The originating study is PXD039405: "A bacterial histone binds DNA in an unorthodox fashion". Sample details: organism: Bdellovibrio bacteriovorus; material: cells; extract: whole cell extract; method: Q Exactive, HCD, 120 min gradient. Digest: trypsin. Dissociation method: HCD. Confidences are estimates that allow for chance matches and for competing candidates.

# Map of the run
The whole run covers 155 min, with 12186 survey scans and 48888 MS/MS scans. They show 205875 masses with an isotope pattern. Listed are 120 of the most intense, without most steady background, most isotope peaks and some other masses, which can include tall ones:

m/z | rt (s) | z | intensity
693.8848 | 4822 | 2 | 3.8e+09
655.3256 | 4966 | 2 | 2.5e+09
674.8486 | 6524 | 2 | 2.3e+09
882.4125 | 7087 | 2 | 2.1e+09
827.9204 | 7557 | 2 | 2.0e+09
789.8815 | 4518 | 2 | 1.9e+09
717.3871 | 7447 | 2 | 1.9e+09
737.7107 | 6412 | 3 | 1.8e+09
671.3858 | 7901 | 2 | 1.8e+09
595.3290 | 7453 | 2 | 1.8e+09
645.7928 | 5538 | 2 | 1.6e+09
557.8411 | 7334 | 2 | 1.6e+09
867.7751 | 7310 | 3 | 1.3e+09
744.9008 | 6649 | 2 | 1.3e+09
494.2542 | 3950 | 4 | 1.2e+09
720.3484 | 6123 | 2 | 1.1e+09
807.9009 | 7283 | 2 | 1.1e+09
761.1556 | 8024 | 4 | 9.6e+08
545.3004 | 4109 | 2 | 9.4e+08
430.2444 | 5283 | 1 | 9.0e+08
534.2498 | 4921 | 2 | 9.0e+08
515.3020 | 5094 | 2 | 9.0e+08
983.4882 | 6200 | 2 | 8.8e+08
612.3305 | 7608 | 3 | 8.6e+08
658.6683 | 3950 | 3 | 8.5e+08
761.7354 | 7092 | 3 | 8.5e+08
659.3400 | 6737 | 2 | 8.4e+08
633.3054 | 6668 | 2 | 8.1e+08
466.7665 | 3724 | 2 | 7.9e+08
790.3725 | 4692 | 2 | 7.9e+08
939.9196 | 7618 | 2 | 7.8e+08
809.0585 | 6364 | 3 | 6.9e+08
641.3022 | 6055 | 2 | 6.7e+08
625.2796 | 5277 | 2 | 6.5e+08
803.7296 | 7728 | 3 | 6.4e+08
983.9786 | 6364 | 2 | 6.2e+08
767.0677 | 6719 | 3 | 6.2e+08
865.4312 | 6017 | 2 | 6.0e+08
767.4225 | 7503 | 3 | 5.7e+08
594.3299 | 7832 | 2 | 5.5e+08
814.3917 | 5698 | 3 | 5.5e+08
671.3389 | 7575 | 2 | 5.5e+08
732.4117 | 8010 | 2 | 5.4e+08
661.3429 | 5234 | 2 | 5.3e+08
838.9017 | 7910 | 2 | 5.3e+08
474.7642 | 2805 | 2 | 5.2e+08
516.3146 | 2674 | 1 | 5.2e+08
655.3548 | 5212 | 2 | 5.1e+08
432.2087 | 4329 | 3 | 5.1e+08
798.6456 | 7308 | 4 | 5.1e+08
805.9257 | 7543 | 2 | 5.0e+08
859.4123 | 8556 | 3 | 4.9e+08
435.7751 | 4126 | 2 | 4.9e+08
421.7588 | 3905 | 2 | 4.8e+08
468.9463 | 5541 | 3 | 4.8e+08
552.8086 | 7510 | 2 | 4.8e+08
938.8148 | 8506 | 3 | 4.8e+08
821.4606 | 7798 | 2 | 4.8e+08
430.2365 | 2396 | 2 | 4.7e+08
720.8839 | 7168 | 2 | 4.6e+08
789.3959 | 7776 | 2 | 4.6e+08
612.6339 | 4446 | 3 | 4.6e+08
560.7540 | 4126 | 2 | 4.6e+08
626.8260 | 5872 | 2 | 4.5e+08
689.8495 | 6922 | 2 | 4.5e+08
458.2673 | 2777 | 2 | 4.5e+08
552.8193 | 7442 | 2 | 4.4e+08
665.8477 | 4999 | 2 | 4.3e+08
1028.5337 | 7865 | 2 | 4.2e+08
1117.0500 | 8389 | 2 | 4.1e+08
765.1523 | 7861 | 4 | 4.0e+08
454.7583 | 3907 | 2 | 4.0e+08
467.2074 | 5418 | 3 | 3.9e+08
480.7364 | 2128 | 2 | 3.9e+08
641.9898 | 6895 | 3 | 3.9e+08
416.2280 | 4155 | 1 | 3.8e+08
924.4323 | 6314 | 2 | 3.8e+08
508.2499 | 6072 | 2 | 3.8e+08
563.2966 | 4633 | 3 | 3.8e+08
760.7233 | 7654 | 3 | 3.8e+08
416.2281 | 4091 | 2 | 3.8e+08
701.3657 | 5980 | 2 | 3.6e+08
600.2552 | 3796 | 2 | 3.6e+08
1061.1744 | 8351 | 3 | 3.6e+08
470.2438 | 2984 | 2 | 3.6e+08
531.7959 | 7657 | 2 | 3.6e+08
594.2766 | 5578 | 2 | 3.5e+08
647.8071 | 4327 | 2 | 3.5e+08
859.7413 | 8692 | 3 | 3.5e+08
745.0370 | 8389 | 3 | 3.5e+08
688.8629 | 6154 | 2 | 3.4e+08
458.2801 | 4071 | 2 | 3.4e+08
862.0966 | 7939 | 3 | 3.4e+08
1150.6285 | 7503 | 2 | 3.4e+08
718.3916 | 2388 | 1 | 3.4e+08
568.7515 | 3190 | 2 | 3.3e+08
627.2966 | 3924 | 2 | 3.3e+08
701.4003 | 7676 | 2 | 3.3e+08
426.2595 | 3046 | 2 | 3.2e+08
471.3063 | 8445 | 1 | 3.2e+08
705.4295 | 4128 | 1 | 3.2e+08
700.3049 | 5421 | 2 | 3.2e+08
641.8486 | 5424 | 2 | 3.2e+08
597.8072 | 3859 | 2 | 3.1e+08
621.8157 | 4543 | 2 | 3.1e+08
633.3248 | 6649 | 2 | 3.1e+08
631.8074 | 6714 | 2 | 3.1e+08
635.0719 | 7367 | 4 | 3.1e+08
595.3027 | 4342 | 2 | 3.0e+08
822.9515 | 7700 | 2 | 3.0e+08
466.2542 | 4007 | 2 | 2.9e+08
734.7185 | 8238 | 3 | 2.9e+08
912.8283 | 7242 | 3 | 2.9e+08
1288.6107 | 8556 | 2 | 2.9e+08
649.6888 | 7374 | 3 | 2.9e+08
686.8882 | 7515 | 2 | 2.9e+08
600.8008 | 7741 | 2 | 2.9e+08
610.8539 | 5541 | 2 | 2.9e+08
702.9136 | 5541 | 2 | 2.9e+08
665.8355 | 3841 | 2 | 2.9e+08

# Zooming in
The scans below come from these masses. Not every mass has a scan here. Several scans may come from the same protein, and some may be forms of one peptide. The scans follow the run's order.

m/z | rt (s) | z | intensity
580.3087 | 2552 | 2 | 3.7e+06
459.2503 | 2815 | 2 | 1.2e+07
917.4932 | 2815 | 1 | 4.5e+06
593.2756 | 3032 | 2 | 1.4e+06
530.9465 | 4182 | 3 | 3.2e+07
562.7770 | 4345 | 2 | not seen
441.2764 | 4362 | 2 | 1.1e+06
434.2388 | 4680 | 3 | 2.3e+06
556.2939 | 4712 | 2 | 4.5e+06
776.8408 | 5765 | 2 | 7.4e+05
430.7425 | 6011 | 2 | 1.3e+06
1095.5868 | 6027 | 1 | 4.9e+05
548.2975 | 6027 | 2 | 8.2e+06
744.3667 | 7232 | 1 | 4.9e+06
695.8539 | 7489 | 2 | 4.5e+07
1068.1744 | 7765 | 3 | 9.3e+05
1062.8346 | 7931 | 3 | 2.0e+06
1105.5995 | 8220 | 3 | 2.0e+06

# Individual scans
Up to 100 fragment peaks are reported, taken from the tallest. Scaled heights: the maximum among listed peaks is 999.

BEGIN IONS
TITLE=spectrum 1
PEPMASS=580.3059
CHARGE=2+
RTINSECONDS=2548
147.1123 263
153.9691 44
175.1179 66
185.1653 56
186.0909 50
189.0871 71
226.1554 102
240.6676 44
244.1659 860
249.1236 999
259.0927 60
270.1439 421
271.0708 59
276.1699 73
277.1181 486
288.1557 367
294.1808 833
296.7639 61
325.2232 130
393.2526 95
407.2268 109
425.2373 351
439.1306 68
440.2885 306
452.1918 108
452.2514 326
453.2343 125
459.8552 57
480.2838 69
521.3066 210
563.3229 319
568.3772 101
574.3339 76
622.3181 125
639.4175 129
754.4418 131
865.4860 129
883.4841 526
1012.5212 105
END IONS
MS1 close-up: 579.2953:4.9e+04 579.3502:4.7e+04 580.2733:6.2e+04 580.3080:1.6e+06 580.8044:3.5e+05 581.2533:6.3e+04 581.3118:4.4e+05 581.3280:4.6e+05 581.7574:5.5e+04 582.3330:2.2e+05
Interpretation: FEEDAKPVPK (very high)
Protein: GTPase Era (era, Q6MLR4)
Peak annotations:
ion	m/z
y1	147.1123
y2-18	226.1554
y2	244.1659
a2	249.1236
internal-EE	259.0927
b2	277.1181
internal-PVP	294.1808
y3-18	325.2232
y4	440.2885
y5	568.3772
y6	639.4175
y7	754.4418
y8-18	865.4860
y8	883.4841
y9	1012.5212

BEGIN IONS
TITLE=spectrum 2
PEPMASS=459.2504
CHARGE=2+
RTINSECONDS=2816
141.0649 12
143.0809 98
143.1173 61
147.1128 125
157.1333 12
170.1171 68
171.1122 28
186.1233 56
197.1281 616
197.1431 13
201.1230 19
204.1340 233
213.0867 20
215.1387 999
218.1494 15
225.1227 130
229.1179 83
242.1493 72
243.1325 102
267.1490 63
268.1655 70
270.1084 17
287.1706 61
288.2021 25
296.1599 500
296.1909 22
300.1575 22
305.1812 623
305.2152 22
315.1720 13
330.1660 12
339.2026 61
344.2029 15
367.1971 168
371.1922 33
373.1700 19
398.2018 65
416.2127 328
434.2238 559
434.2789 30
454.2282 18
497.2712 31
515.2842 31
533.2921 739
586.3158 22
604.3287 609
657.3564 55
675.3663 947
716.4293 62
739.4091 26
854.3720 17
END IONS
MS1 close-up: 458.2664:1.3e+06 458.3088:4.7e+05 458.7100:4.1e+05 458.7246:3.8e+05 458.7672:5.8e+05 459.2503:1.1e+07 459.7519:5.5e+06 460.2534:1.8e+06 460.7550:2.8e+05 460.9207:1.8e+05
Interpretation: EIAAVETGK (very high)
Protein: Glycine dehydrogenase (decarboxylating) (gcvP, Q6MPZ6)
Peak annotations:
ion	m/z
internal-AA	143.0809
internal-AV-28	143.1173
y1	147.1128
internal-AV	171.1122
y2-18	186.1233
internal-VE-28	201.1230
y2	204.1340
a2	215.1387
b2-18	225.1227
internal-VE	229.1179
internal-AAV	242.1493
b2	243.1325
y5^2	267.1490
y3-18	287.1706
b3-18	296.1599
internal-AVE	300.1575
y3	305.1812
internal-VET	330.1660
b4-18	367.1971
internal-AAVE	371.1922
y4-18	416.2127
y4	434.2238
y5-18	515.2842
y5	533.2921
y6-18	586.3158
y6	604.3287
y7-18	657.3564
y7	675.3663

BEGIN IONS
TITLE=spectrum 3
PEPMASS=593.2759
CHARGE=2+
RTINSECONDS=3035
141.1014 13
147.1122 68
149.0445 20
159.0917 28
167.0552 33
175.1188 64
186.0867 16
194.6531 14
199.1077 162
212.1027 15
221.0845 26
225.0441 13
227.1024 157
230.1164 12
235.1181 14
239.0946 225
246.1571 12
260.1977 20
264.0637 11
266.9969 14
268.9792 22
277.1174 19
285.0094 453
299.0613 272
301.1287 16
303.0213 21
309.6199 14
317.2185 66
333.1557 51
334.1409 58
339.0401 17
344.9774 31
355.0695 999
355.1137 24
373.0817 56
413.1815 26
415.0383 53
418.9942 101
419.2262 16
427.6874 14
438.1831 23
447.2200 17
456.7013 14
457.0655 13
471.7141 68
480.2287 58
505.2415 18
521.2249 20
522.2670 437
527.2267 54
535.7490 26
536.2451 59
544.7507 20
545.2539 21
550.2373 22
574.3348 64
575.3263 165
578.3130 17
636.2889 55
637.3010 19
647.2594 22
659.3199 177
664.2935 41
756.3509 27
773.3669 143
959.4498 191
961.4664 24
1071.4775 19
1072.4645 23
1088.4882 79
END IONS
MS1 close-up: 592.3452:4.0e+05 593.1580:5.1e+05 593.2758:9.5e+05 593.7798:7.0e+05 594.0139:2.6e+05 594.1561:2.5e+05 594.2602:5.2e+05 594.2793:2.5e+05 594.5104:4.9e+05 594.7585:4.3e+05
Interpretation: PEWNHPYSR (very high)
Protein: Glycine dehydrogenase (decarboxylating) (gcvP, Q6MPZ6)
Peak annotations:
ion	m/z
immonium W	159.0917
y1	175.1188
a2	199.1077
b2	227.1024
b3	413.1815
y7-17^2	471.7141
y7^2	480.2287
y4-17	505.2415
y4	522.2670
b4	527.2267
y8-18^2	535.7490
y8^2	544.7507
y8^2+i	545.2539
a5	636.2889
b5-17	647.2594
y5	659.3199
b5	664.2935
y6-17	756.3509
y6	773.3669
y7	959.4498
y8-17	1071.4775
y8	1088.4882

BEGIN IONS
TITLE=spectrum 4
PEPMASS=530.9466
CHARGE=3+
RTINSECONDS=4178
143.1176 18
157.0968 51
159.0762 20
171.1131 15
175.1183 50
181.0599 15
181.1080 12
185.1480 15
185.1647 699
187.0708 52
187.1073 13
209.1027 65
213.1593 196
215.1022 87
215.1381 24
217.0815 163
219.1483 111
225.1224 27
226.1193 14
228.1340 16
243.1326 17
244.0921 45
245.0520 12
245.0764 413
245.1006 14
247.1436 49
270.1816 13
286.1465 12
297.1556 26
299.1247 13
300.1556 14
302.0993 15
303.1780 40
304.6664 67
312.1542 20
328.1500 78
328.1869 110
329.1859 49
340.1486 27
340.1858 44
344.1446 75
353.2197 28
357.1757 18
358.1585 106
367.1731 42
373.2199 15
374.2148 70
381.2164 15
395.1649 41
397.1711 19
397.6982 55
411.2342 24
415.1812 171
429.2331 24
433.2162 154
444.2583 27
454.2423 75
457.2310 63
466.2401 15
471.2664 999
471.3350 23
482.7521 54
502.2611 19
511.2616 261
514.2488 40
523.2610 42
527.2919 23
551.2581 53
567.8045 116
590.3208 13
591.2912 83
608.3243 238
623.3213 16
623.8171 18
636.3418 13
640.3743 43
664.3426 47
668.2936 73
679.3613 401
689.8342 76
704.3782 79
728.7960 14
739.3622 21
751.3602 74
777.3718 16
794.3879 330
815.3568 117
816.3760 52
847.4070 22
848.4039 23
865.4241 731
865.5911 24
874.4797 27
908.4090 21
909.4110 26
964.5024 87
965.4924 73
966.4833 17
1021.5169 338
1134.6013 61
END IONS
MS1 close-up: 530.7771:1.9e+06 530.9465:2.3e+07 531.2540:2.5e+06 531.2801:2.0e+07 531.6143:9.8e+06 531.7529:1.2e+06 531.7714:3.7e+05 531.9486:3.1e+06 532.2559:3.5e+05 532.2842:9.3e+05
Interpretation: no peptide assigned
A peptide near this m/z would explain some peaks: GEGLLM[Oxidation]APTR/2 at m/z 530.78, with y1 175.1183, b2 187.0708, b3 244.0921, b4 357.1757, y3 373.2199, y4 444.2583, y5 591.2912, y6 704.3782, y8 874.4797

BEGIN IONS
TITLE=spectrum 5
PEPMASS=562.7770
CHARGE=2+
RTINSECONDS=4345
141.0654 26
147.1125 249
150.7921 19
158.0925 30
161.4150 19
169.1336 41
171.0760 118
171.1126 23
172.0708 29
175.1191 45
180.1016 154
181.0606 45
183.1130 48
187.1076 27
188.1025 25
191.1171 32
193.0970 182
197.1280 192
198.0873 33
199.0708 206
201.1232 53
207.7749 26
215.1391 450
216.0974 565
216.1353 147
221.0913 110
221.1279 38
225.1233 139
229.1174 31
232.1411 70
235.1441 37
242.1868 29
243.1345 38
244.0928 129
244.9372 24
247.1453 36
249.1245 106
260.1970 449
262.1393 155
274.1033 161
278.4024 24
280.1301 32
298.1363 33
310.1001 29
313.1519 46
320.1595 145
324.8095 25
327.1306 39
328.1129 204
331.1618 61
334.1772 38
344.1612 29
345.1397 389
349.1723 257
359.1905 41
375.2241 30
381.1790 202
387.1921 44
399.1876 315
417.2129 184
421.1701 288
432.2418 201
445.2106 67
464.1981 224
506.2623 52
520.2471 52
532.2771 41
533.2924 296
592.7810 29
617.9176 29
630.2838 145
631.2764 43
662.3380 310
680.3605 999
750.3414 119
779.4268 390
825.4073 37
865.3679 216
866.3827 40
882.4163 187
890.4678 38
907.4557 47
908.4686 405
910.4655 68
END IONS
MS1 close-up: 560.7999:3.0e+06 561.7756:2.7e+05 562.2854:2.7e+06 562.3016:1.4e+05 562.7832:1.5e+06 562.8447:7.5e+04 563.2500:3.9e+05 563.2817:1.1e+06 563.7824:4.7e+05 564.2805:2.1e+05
Interpretation: ELGYVVDSKD (very high)
Protein: GTPase Era (era, Q6MLR4)
Peak annotations:
ion	m/z
a2	215.1391
b2-18	225.1233
b2	243.1345
y2	262.1393
y3-18	331.1618
y3	349.1723
b4-18	445.2106
y4	464.1981
y6	662.3380
y7	825.4073
y8	882.4163

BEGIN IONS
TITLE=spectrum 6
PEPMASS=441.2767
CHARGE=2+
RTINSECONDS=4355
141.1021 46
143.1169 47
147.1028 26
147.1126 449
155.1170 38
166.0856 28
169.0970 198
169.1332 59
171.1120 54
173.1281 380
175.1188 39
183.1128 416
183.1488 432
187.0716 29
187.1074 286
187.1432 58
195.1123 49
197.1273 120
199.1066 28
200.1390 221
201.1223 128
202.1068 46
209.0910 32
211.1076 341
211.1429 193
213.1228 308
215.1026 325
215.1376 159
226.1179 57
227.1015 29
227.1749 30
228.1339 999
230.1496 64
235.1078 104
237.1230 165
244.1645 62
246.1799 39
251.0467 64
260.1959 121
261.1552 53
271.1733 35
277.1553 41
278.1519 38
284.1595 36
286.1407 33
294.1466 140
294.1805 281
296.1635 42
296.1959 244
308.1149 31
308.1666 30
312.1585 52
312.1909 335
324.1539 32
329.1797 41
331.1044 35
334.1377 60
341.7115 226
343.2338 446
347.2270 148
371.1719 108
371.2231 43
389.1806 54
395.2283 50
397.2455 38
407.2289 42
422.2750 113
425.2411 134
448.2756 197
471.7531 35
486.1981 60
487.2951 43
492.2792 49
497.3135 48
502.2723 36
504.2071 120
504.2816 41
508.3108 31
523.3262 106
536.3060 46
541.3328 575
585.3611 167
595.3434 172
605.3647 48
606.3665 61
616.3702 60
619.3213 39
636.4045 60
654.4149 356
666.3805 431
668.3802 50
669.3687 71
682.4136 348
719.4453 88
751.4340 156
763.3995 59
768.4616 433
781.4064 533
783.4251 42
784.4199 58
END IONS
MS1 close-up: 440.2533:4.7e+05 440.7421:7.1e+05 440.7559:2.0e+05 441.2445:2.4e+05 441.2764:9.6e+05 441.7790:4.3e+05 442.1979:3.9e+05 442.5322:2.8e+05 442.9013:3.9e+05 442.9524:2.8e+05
Interpretation: LNITPPVK (very high)
Protein: Cell morphology protein (Bd2392, Q6MKJ6)
Peak annotations:
ion	m/z
y1	147.1126
a2	200.1390
b2-17	211.1076
b2	228.1339
y2	246.1799
y5^2	271.1733
internal-PPV	294.1805
internal-ITP	312.1909
internal-NIT	329.1797
y3	343.2338
internal-TPPV	395.2283
y4-18	422.2750
b4-17	425.2411
y5-18	523.3262
y5	541.3328
y6-18	636.4045
y6	654.4149
y7-17	751.4340
y7	768.4616

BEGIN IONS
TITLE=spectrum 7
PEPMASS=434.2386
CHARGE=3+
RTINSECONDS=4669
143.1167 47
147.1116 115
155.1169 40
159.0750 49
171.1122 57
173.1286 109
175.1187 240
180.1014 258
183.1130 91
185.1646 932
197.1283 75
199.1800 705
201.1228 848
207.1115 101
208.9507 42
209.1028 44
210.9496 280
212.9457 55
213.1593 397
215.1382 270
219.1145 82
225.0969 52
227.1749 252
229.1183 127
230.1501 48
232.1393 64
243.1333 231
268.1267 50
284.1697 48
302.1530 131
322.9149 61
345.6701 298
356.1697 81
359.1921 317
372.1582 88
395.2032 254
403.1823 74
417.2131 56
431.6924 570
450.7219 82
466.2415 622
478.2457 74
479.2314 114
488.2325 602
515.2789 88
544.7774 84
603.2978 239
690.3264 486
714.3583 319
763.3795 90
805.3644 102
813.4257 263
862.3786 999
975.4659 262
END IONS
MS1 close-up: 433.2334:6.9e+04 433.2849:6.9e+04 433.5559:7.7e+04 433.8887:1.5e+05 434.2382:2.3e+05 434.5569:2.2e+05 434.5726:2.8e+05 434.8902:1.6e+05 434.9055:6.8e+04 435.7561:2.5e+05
Interpretation: VLLLGDSHAYGR (very high)
Protein: Cell morphology protein (Bd2392, Q6MKJ6)
Peak annotations:
ion	m/z
internal-LG-28	143.1167
internal-LG	171.1122
y1	175.1187
a2	185.1646
internal-LL-28	199.1800
internal-HA	209.1028
b2	213.1593
internal-SH	225.0969
internal-LL	227.1749
y2	232.1393
y5^2	302.1530
y6^2	345.6701
y3	395.2032
y7^2	403.1823
y8^2	431.6924
y4	466.2415
y9-18^2	479.2314
y9^2	488.2325
y10^2	544.7774
y5	603.2978
y6	690.3264
y7	805.3644
y8	862.3786
y9	975.4659

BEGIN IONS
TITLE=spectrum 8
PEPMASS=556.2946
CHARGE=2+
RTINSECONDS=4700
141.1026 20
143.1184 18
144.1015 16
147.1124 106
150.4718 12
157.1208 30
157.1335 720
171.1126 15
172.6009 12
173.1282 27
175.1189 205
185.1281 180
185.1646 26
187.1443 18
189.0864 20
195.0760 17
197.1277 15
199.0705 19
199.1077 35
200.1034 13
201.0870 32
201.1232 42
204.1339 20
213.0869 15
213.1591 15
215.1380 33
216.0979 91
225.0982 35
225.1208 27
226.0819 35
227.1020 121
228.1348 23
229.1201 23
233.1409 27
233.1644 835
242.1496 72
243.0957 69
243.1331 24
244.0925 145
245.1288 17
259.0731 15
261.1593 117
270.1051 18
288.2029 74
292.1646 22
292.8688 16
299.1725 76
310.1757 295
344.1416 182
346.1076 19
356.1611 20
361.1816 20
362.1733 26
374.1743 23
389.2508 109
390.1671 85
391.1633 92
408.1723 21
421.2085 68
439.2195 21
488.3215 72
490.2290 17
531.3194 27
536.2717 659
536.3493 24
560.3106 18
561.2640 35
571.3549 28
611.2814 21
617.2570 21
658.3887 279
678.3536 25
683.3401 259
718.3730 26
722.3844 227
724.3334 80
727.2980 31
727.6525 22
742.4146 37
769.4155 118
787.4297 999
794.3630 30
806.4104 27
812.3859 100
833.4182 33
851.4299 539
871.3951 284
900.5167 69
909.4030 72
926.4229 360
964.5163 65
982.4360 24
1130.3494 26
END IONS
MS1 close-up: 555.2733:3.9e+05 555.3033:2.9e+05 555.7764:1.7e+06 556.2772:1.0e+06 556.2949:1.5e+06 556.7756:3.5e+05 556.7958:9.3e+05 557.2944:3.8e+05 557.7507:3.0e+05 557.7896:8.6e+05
Interpretation: FIESM[Oxidation]VTIR (very high)
Protein: Glycine dehydrogenase (decarboxylating) (gcvP, Q6MPZ6)
Peak annotations:
ion	m/z
y1	175.1189
a2	233.1644
b2	261.1593
y2	288.2029
y3	389.2508
y4	488.3215
y5-64	571.3549
y6-64	658.3887
y6	722.3844
y7-64	787.4297
y7-18	833.4182
y7	851.4299
y8-64	900.5167
y8	964.5163
Apparently also in the isolation window: AINEFPEYK/2 at m/z 555.78, with y1 147.1124, b2 185.1281, b3 299.1725, y2 310.1757, y3 439.2195, y4 536.2717, y5 683.3401, y6 812.3859, y7 926.4229

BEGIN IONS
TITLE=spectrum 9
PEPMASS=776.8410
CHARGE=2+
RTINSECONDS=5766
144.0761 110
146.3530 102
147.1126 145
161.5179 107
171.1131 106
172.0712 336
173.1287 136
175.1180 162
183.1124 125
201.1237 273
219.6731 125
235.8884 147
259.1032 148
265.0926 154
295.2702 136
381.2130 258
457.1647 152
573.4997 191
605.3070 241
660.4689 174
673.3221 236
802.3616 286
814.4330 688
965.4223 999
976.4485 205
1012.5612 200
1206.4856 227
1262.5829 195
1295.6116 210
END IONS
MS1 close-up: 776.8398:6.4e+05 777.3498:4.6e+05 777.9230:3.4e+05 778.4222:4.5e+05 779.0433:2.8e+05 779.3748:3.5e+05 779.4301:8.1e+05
Interpretation: NGSTDIYEYESFK (very high)
Protein: Lipoprotein (Bd3489, Q6MHQ1)
Peak annotations:
ion	m/z
a2	144.0761
y1	147.1126
b2	172.0712
b3	259.1032
y3	381.2130
b5-18	457.1647
y5	673.3221
y6	802.3616
y7	965.4223

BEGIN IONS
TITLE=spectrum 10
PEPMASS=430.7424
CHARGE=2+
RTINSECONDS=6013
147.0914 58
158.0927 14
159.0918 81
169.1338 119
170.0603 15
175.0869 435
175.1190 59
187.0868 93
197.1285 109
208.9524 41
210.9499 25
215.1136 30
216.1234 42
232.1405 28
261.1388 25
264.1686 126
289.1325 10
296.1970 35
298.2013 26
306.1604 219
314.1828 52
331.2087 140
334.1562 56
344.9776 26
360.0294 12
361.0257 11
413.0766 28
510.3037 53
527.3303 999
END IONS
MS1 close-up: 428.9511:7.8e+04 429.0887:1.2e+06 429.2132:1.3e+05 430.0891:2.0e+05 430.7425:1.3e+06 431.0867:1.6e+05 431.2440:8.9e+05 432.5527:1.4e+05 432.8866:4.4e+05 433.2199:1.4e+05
Interpretation: FWPVVGR (very high)
Protein: Glycine dehydrogenase (decarboxylating) (gcvP, Q6MPZ6)
Peak annotations:
ion	m/z
y1-17	158.0927
immonium W	159.0918
internal-PV-28	169.1338
y1	175.1190
internal-PV	197.1285
y2-17	215.1136
y2	232.1405
y5^2	264.1686
internal-PVV	296.1970
a2	306.1604
y3-17	314.1828
y3	331.2087
b2	334.1562
y5-17	510.3037
y5	527.3303

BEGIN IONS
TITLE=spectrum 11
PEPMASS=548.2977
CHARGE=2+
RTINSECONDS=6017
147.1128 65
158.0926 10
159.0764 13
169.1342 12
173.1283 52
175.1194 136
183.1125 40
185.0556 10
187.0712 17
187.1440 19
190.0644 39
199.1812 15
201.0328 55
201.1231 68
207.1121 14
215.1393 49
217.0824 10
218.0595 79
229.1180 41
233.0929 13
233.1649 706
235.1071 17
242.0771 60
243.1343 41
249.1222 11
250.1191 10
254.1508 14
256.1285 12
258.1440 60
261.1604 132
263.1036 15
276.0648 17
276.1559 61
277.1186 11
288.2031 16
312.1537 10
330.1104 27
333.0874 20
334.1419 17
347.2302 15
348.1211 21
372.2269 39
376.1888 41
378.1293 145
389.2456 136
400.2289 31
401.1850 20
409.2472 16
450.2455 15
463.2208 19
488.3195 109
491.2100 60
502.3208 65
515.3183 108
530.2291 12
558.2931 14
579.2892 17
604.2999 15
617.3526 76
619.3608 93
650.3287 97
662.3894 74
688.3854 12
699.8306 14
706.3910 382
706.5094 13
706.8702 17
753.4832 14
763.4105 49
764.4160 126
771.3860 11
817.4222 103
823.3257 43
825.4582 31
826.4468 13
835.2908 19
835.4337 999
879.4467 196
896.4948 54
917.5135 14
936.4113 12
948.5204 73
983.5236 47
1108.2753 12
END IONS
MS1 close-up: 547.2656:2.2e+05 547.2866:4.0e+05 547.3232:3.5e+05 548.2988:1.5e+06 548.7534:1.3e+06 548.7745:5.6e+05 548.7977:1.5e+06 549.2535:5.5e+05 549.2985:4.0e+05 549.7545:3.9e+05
Compared with scan 8, the neutral mass is about 15.99 Da lighter. Shared peaks include scan 8's b2, y1, y2 and y4. Shifted by that mass: scan 8's y6 to 706.3910, y7 to 835.4337, y8 to 948.5204.
Interpretation: FIESMVTIR (very high)
Protein: Glycine dehydrogenase (decarboxylating) (gcvP, Q6MPZ6)
Peak annotations:
ion	m/z
y1-17	158.0926
internal-VT-28	173.1283
y1	175.1194
internal-VT-18	183.1125
internal-TI-28	187.1440
internal-VT	201.1231
internal-TI	215.1393
internal-ES	217.0824
a2	233.1649
internal-IE	243.1343
b2	261.1604
y2	288.2031
internal-ESM-18	330.1104
internal-ESM	348.1211
y3-17	372.2269
y4	488.3195
y5	619.3608
y6-18	688.3854
y6	706.3910
y7-18	817.4222
y7	835.4337
y8	948.5204

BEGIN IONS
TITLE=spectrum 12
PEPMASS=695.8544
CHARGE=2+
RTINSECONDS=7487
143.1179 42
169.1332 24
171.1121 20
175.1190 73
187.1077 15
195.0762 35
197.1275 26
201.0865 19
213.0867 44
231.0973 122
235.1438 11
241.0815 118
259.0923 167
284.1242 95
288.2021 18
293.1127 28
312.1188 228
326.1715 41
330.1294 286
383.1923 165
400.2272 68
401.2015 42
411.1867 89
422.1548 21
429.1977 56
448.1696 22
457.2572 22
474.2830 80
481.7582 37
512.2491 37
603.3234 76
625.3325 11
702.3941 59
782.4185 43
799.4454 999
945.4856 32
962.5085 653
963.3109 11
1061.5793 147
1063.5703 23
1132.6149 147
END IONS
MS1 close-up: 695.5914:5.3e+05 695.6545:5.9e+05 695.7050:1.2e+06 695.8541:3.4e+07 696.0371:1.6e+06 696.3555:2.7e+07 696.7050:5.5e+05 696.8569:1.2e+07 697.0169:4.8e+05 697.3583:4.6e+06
Interpretation: EEAVYPVEWLR (very high)
Protein: Glycine dehydrogenase (decarboxylating) (gcvP, Q6MPZ6)
Peak annotations:
ion	m/z
internal-AV-28	143.1179
internal-PV-28	169.1332
internal-AV	171.1121
y1	175.1190
internal-PV	197.1275
internal-EA	201.0865
a2	231.0973
b2-18	241.0815
b2	259.0923
y2	288.2021
b3-18	312.1188
internal-PVE	326.1715
b3	330.1294
y6^2	400.2272
a4	401.2015
b4-18	411.1867
b4	429.1977
y3-17	457.2572
y3	474.2830
y7^2	481.7582
internal-PVEW	512.2491
y4	603.3234
internal-PVEWL	625.3325
y5	702.3941
y6-17	782.4185
y6	799.4454
y7-17	945.4856
y7	962.5085
y8	1061.5793
y9	1132.6149

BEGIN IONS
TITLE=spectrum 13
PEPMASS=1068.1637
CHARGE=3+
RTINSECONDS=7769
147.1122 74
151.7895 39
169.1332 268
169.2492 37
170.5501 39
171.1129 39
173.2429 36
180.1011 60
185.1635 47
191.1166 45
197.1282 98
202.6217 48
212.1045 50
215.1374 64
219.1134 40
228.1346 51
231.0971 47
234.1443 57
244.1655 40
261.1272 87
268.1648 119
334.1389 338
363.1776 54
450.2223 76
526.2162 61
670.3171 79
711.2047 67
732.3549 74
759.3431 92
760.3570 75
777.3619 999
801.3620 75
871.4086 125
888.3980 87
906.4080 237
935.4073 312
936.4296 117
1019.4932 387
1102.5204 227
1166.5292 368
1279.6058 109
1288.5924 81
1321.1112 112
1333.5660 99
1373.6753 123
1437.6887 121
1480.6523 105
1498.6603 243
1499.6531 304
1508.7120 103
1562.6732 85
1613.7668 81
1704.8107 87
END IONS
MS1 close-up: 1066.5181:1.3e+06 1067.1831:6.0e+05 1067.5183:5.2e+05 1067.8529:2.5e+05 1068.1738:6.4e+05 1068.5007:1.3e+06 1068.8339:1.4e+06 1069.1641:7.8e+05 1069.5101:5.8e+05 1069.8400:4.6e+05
Interpretation: LM[Oxidation]DFGFHAPTMSFPVAGTLM[Oxidation]IEPTESESK (high)
Protein: Glycine dehydrogenase (decarboxylating) (gcvP, Q6MPZ6)
Peak annotations:
ion	m/z
y1	147.1122
internal-VA	171.1129
b2-64	197.1282
internal-TL	215.1374
internal-VAG	228.1346
internal-TE	231.0971
y2	234.1443
b2	261.1272
internal-PVA	268.1648
y4	450.2223
y7-18	759.3431
y7	777.3619
b8-64	871.4086
y8-18	888.3980
y8	906.4080
b8	935.4073
y9	1019.4932
y10-64	1102.5204
y10	1166.5292
y11	1279.6058
b12-18	1333.5660
y13-64	1373.6753
y13	1437.6887
b13-18	1480.6523
b13	1498.6603
b13+i	1499.6531
y14	1508.7120
y16	1704.8107

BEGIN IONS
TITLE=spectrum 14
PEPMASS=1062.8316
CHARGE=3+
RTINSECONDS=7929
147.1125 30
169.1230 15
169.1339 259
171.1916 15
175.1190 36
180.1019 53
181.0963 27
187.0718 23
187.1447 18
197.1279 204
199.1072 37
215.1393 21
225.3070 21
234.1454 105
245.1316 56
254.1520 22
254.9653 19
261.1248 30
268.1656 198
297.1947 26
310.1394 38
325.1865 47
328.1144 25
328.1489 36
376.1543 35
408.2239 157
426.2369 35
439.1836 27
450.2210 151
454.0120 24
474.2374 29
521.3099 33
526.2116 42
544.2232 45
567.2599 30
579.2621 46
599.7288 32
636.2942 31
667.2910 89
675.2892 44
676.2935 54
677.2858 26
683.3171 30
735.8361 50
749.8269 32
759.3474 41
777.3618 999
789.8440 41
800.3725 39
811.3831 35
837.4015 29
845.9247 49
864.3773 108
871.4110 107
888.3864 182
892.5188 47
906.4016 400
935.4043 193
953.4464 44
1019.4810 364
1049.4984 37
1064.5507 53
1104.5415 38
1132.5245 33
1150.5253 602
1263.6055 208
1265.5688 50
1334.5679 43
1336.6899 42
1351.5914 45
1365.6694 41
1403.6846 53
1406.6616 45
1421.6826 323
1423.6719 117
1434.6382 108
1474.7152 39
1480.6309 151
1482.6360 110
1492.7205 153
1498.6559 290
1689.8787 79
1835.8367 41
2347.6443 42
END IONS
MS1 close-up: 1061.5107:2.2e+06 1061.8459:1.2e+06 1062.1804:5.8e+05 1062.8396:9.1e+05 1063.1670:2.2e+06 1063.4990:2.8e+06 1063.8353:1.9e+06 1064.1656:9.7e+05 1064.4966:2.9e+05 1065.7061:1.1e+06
Relative to scan 13, this peptide measures about 16.00 Da lighter. The peaks in common include that scan's b8, b13, y1, y2, y4, y7, y8 and y9. Moved by the same mass: scan 13's y10 to 1150.5253, y11 to 1263.6055, y13 to 1421.6826, y14 to 1492.7205.
Interpretation: LM[Oxidation]DFGFHAPTMSFPVAGTLMIEPTESESK (very high)
Protein: Glycine dehydrogenase (decarboxylating) (gcvP, Q6MPZ6)
Peak annotations:
ion	m/z
y1	147.1125
internal-PT-18	181.0963
internal-TL-28	187.1447
b2-64	197.1279
internal-PT	199.1072
internal-TL	215.1393
y2	234.1454
internal-LM	245.1316
b2	261.1248
internal-PVA	268.1656
internal-EPT-18	310.1394
internal-PVAG	325.1865
internal-EPT	328.1489
b3	376.1543
internal-PVAGT	426.2369
y4	450.2210
internal-PTESE	544.2232
b10^2	567.2599
y5	579.2621
b12-18^2	667.2910
b12^2	676.2935
b13^2	749.8269
y7-18	759.3474
y7	777.3618
b7-64	800.3725
b7	864.3773
b8-64	871.4110
y8-18	888.3864
y8	906.4016
b8	935.4043
b18-18^2	953.4464
y9	1019.4810
y10-18	1132.5245
y10	1150.5253
y11	1263.6055
b12	1351.5914
y13-18	1403.6846
y13	1421.6826
y14-18	1474.7152
b13-18	1480.6309
y14	1492.7205
b13	1498.6559

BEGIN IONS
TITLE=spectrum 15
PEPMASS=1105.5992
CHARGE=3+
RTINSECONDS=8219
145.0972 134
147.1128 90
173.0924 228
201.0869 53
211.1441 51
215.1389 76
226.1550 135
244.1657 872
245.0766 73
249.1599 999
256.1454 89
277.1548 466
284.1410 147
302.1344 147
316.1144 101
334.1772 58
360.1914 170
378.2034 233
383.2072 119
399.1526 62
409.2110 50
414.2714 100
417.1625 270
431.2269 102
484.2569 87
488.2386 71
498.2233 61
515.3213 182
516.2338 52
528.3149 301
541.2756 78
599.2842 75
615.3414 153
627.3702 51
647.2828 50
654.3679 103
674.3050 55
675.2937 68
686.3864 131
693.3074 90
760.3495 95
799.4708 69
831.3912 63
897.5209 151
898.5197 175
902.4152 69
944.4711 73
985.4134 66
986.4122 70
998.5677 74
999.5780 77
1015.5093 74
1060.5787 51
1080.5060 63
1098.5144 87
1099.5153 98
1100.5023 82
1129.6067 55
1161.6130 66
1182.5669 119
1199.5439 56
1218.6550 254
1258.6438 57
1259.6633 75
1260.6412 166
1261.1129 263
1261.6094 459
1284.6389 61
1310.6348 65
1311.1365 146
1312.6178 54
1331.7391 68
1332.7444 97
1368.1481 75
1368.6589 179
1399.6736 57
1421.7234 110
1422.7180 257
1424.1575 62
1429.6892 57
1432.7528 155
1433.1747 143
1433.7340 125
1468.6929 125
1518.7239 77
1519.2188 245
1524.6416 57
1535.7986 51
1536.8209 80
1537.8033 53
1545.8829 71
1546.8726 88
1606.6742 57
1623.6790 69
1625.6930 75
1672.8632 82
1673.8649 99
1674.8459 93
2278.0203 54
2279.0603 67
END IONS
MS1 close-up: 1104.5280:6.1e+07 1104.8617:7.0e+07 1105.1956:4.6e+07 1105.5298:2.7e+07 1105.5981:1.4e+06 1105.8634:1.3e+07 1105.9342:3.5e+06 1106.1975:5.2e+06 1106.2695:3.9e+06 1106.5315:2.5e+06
Interpretation: LPSFGEELAATKPDLTVITLGTNFLASPGNIK (high)
Protein: Cell morphology protein (Bd2392, Q6MKJ6)
Peak annotations:
ion	m/z
y1	147.1128
b2	211.1441
y5-17^2	256.1454
b5-18	484.2569
y5	528.3149
y6	615.3414
y7	686.3864
b7	760.3495
y8	799.4708
b9	944.4711
b10	1015.5093
y10	1060.5787
y11	1161.6130
y12	1218.6550
b24^2	1258.6438
y13	1331.7391
y13+i	1332.7444
y14	1432.7528
y15	1545.8829

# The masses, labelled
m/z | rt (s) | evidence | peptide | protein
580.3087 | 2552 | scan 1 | FEEDAKPVPK | era
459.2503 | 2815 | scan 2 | EIAAVETGK | gcvP
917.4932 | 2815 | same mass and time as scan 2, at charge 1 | EIAAVETGK | gcvP
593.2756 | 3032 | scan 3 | PEWNHPYSR | gcvP
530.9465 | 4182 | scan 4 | no label | -
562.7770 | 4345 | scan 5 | ELGYVVDSKD | era
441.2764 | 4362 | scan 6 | LNITPPVK | Cell morphology protein (Q6MKJ6)
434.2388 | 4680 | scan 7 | VLLLGDSHAYGR | Cell morphology protein (Q6MKJ6)
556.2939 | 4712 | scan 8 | FIESM[Oxidation]VTIR | gcvP
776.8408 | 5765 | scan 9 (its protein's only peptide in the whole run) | NGSTDIYEYESFK | Lipoprotein (Q6MHQ1) (rests on one peptide)
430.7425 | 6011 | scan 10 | FWPVVGR | gcvP
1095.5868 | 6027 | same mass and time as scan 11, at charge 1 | FIESMVTIR | gcvP
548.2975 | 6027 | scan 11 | FIESMVTIR | gcvP
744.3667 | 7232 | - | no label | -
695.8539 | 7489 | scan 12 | EEAVYPVEWLR | gcvP
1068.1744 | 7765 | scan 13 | LM[Oxidation]DFGFHAPTMSFPVAGTLM[Oxidation]IEPTESESK | gcvP
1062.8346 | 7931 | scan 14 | LM[Oxidation]DFGFHAPTMSFPVAGTLMIEPTESESK | gcvP
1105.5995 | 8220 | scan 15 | LPSFGEELAATKPDLTVITLGTNFLASPGNIK | Cell morphology protein (Q6MKJ6)

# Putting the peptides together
- Scans 1 and 5: 2 peptides of GTPase Era (era, Q6MLR4). These scans cover residues 221-230 and 294-303 of its 303 residues.
- Scans 2, 3, 8, 10, 11, 12, 13 and 14: 6 peptides of Glycine dehydrogenase (decarboxylating) (gcvP, Q6MPZ6). These scans cover residues 834-862, 868-876, 878-886, 907-926 and 930-936 of its 958 residues.
- Scans 6, 7 and 15: 3 peptides of Cell morphology protein (Bd2392, Q6MKJ6). These scans cover residues 25-36, 96-127 and 220-227 of its 243 residues.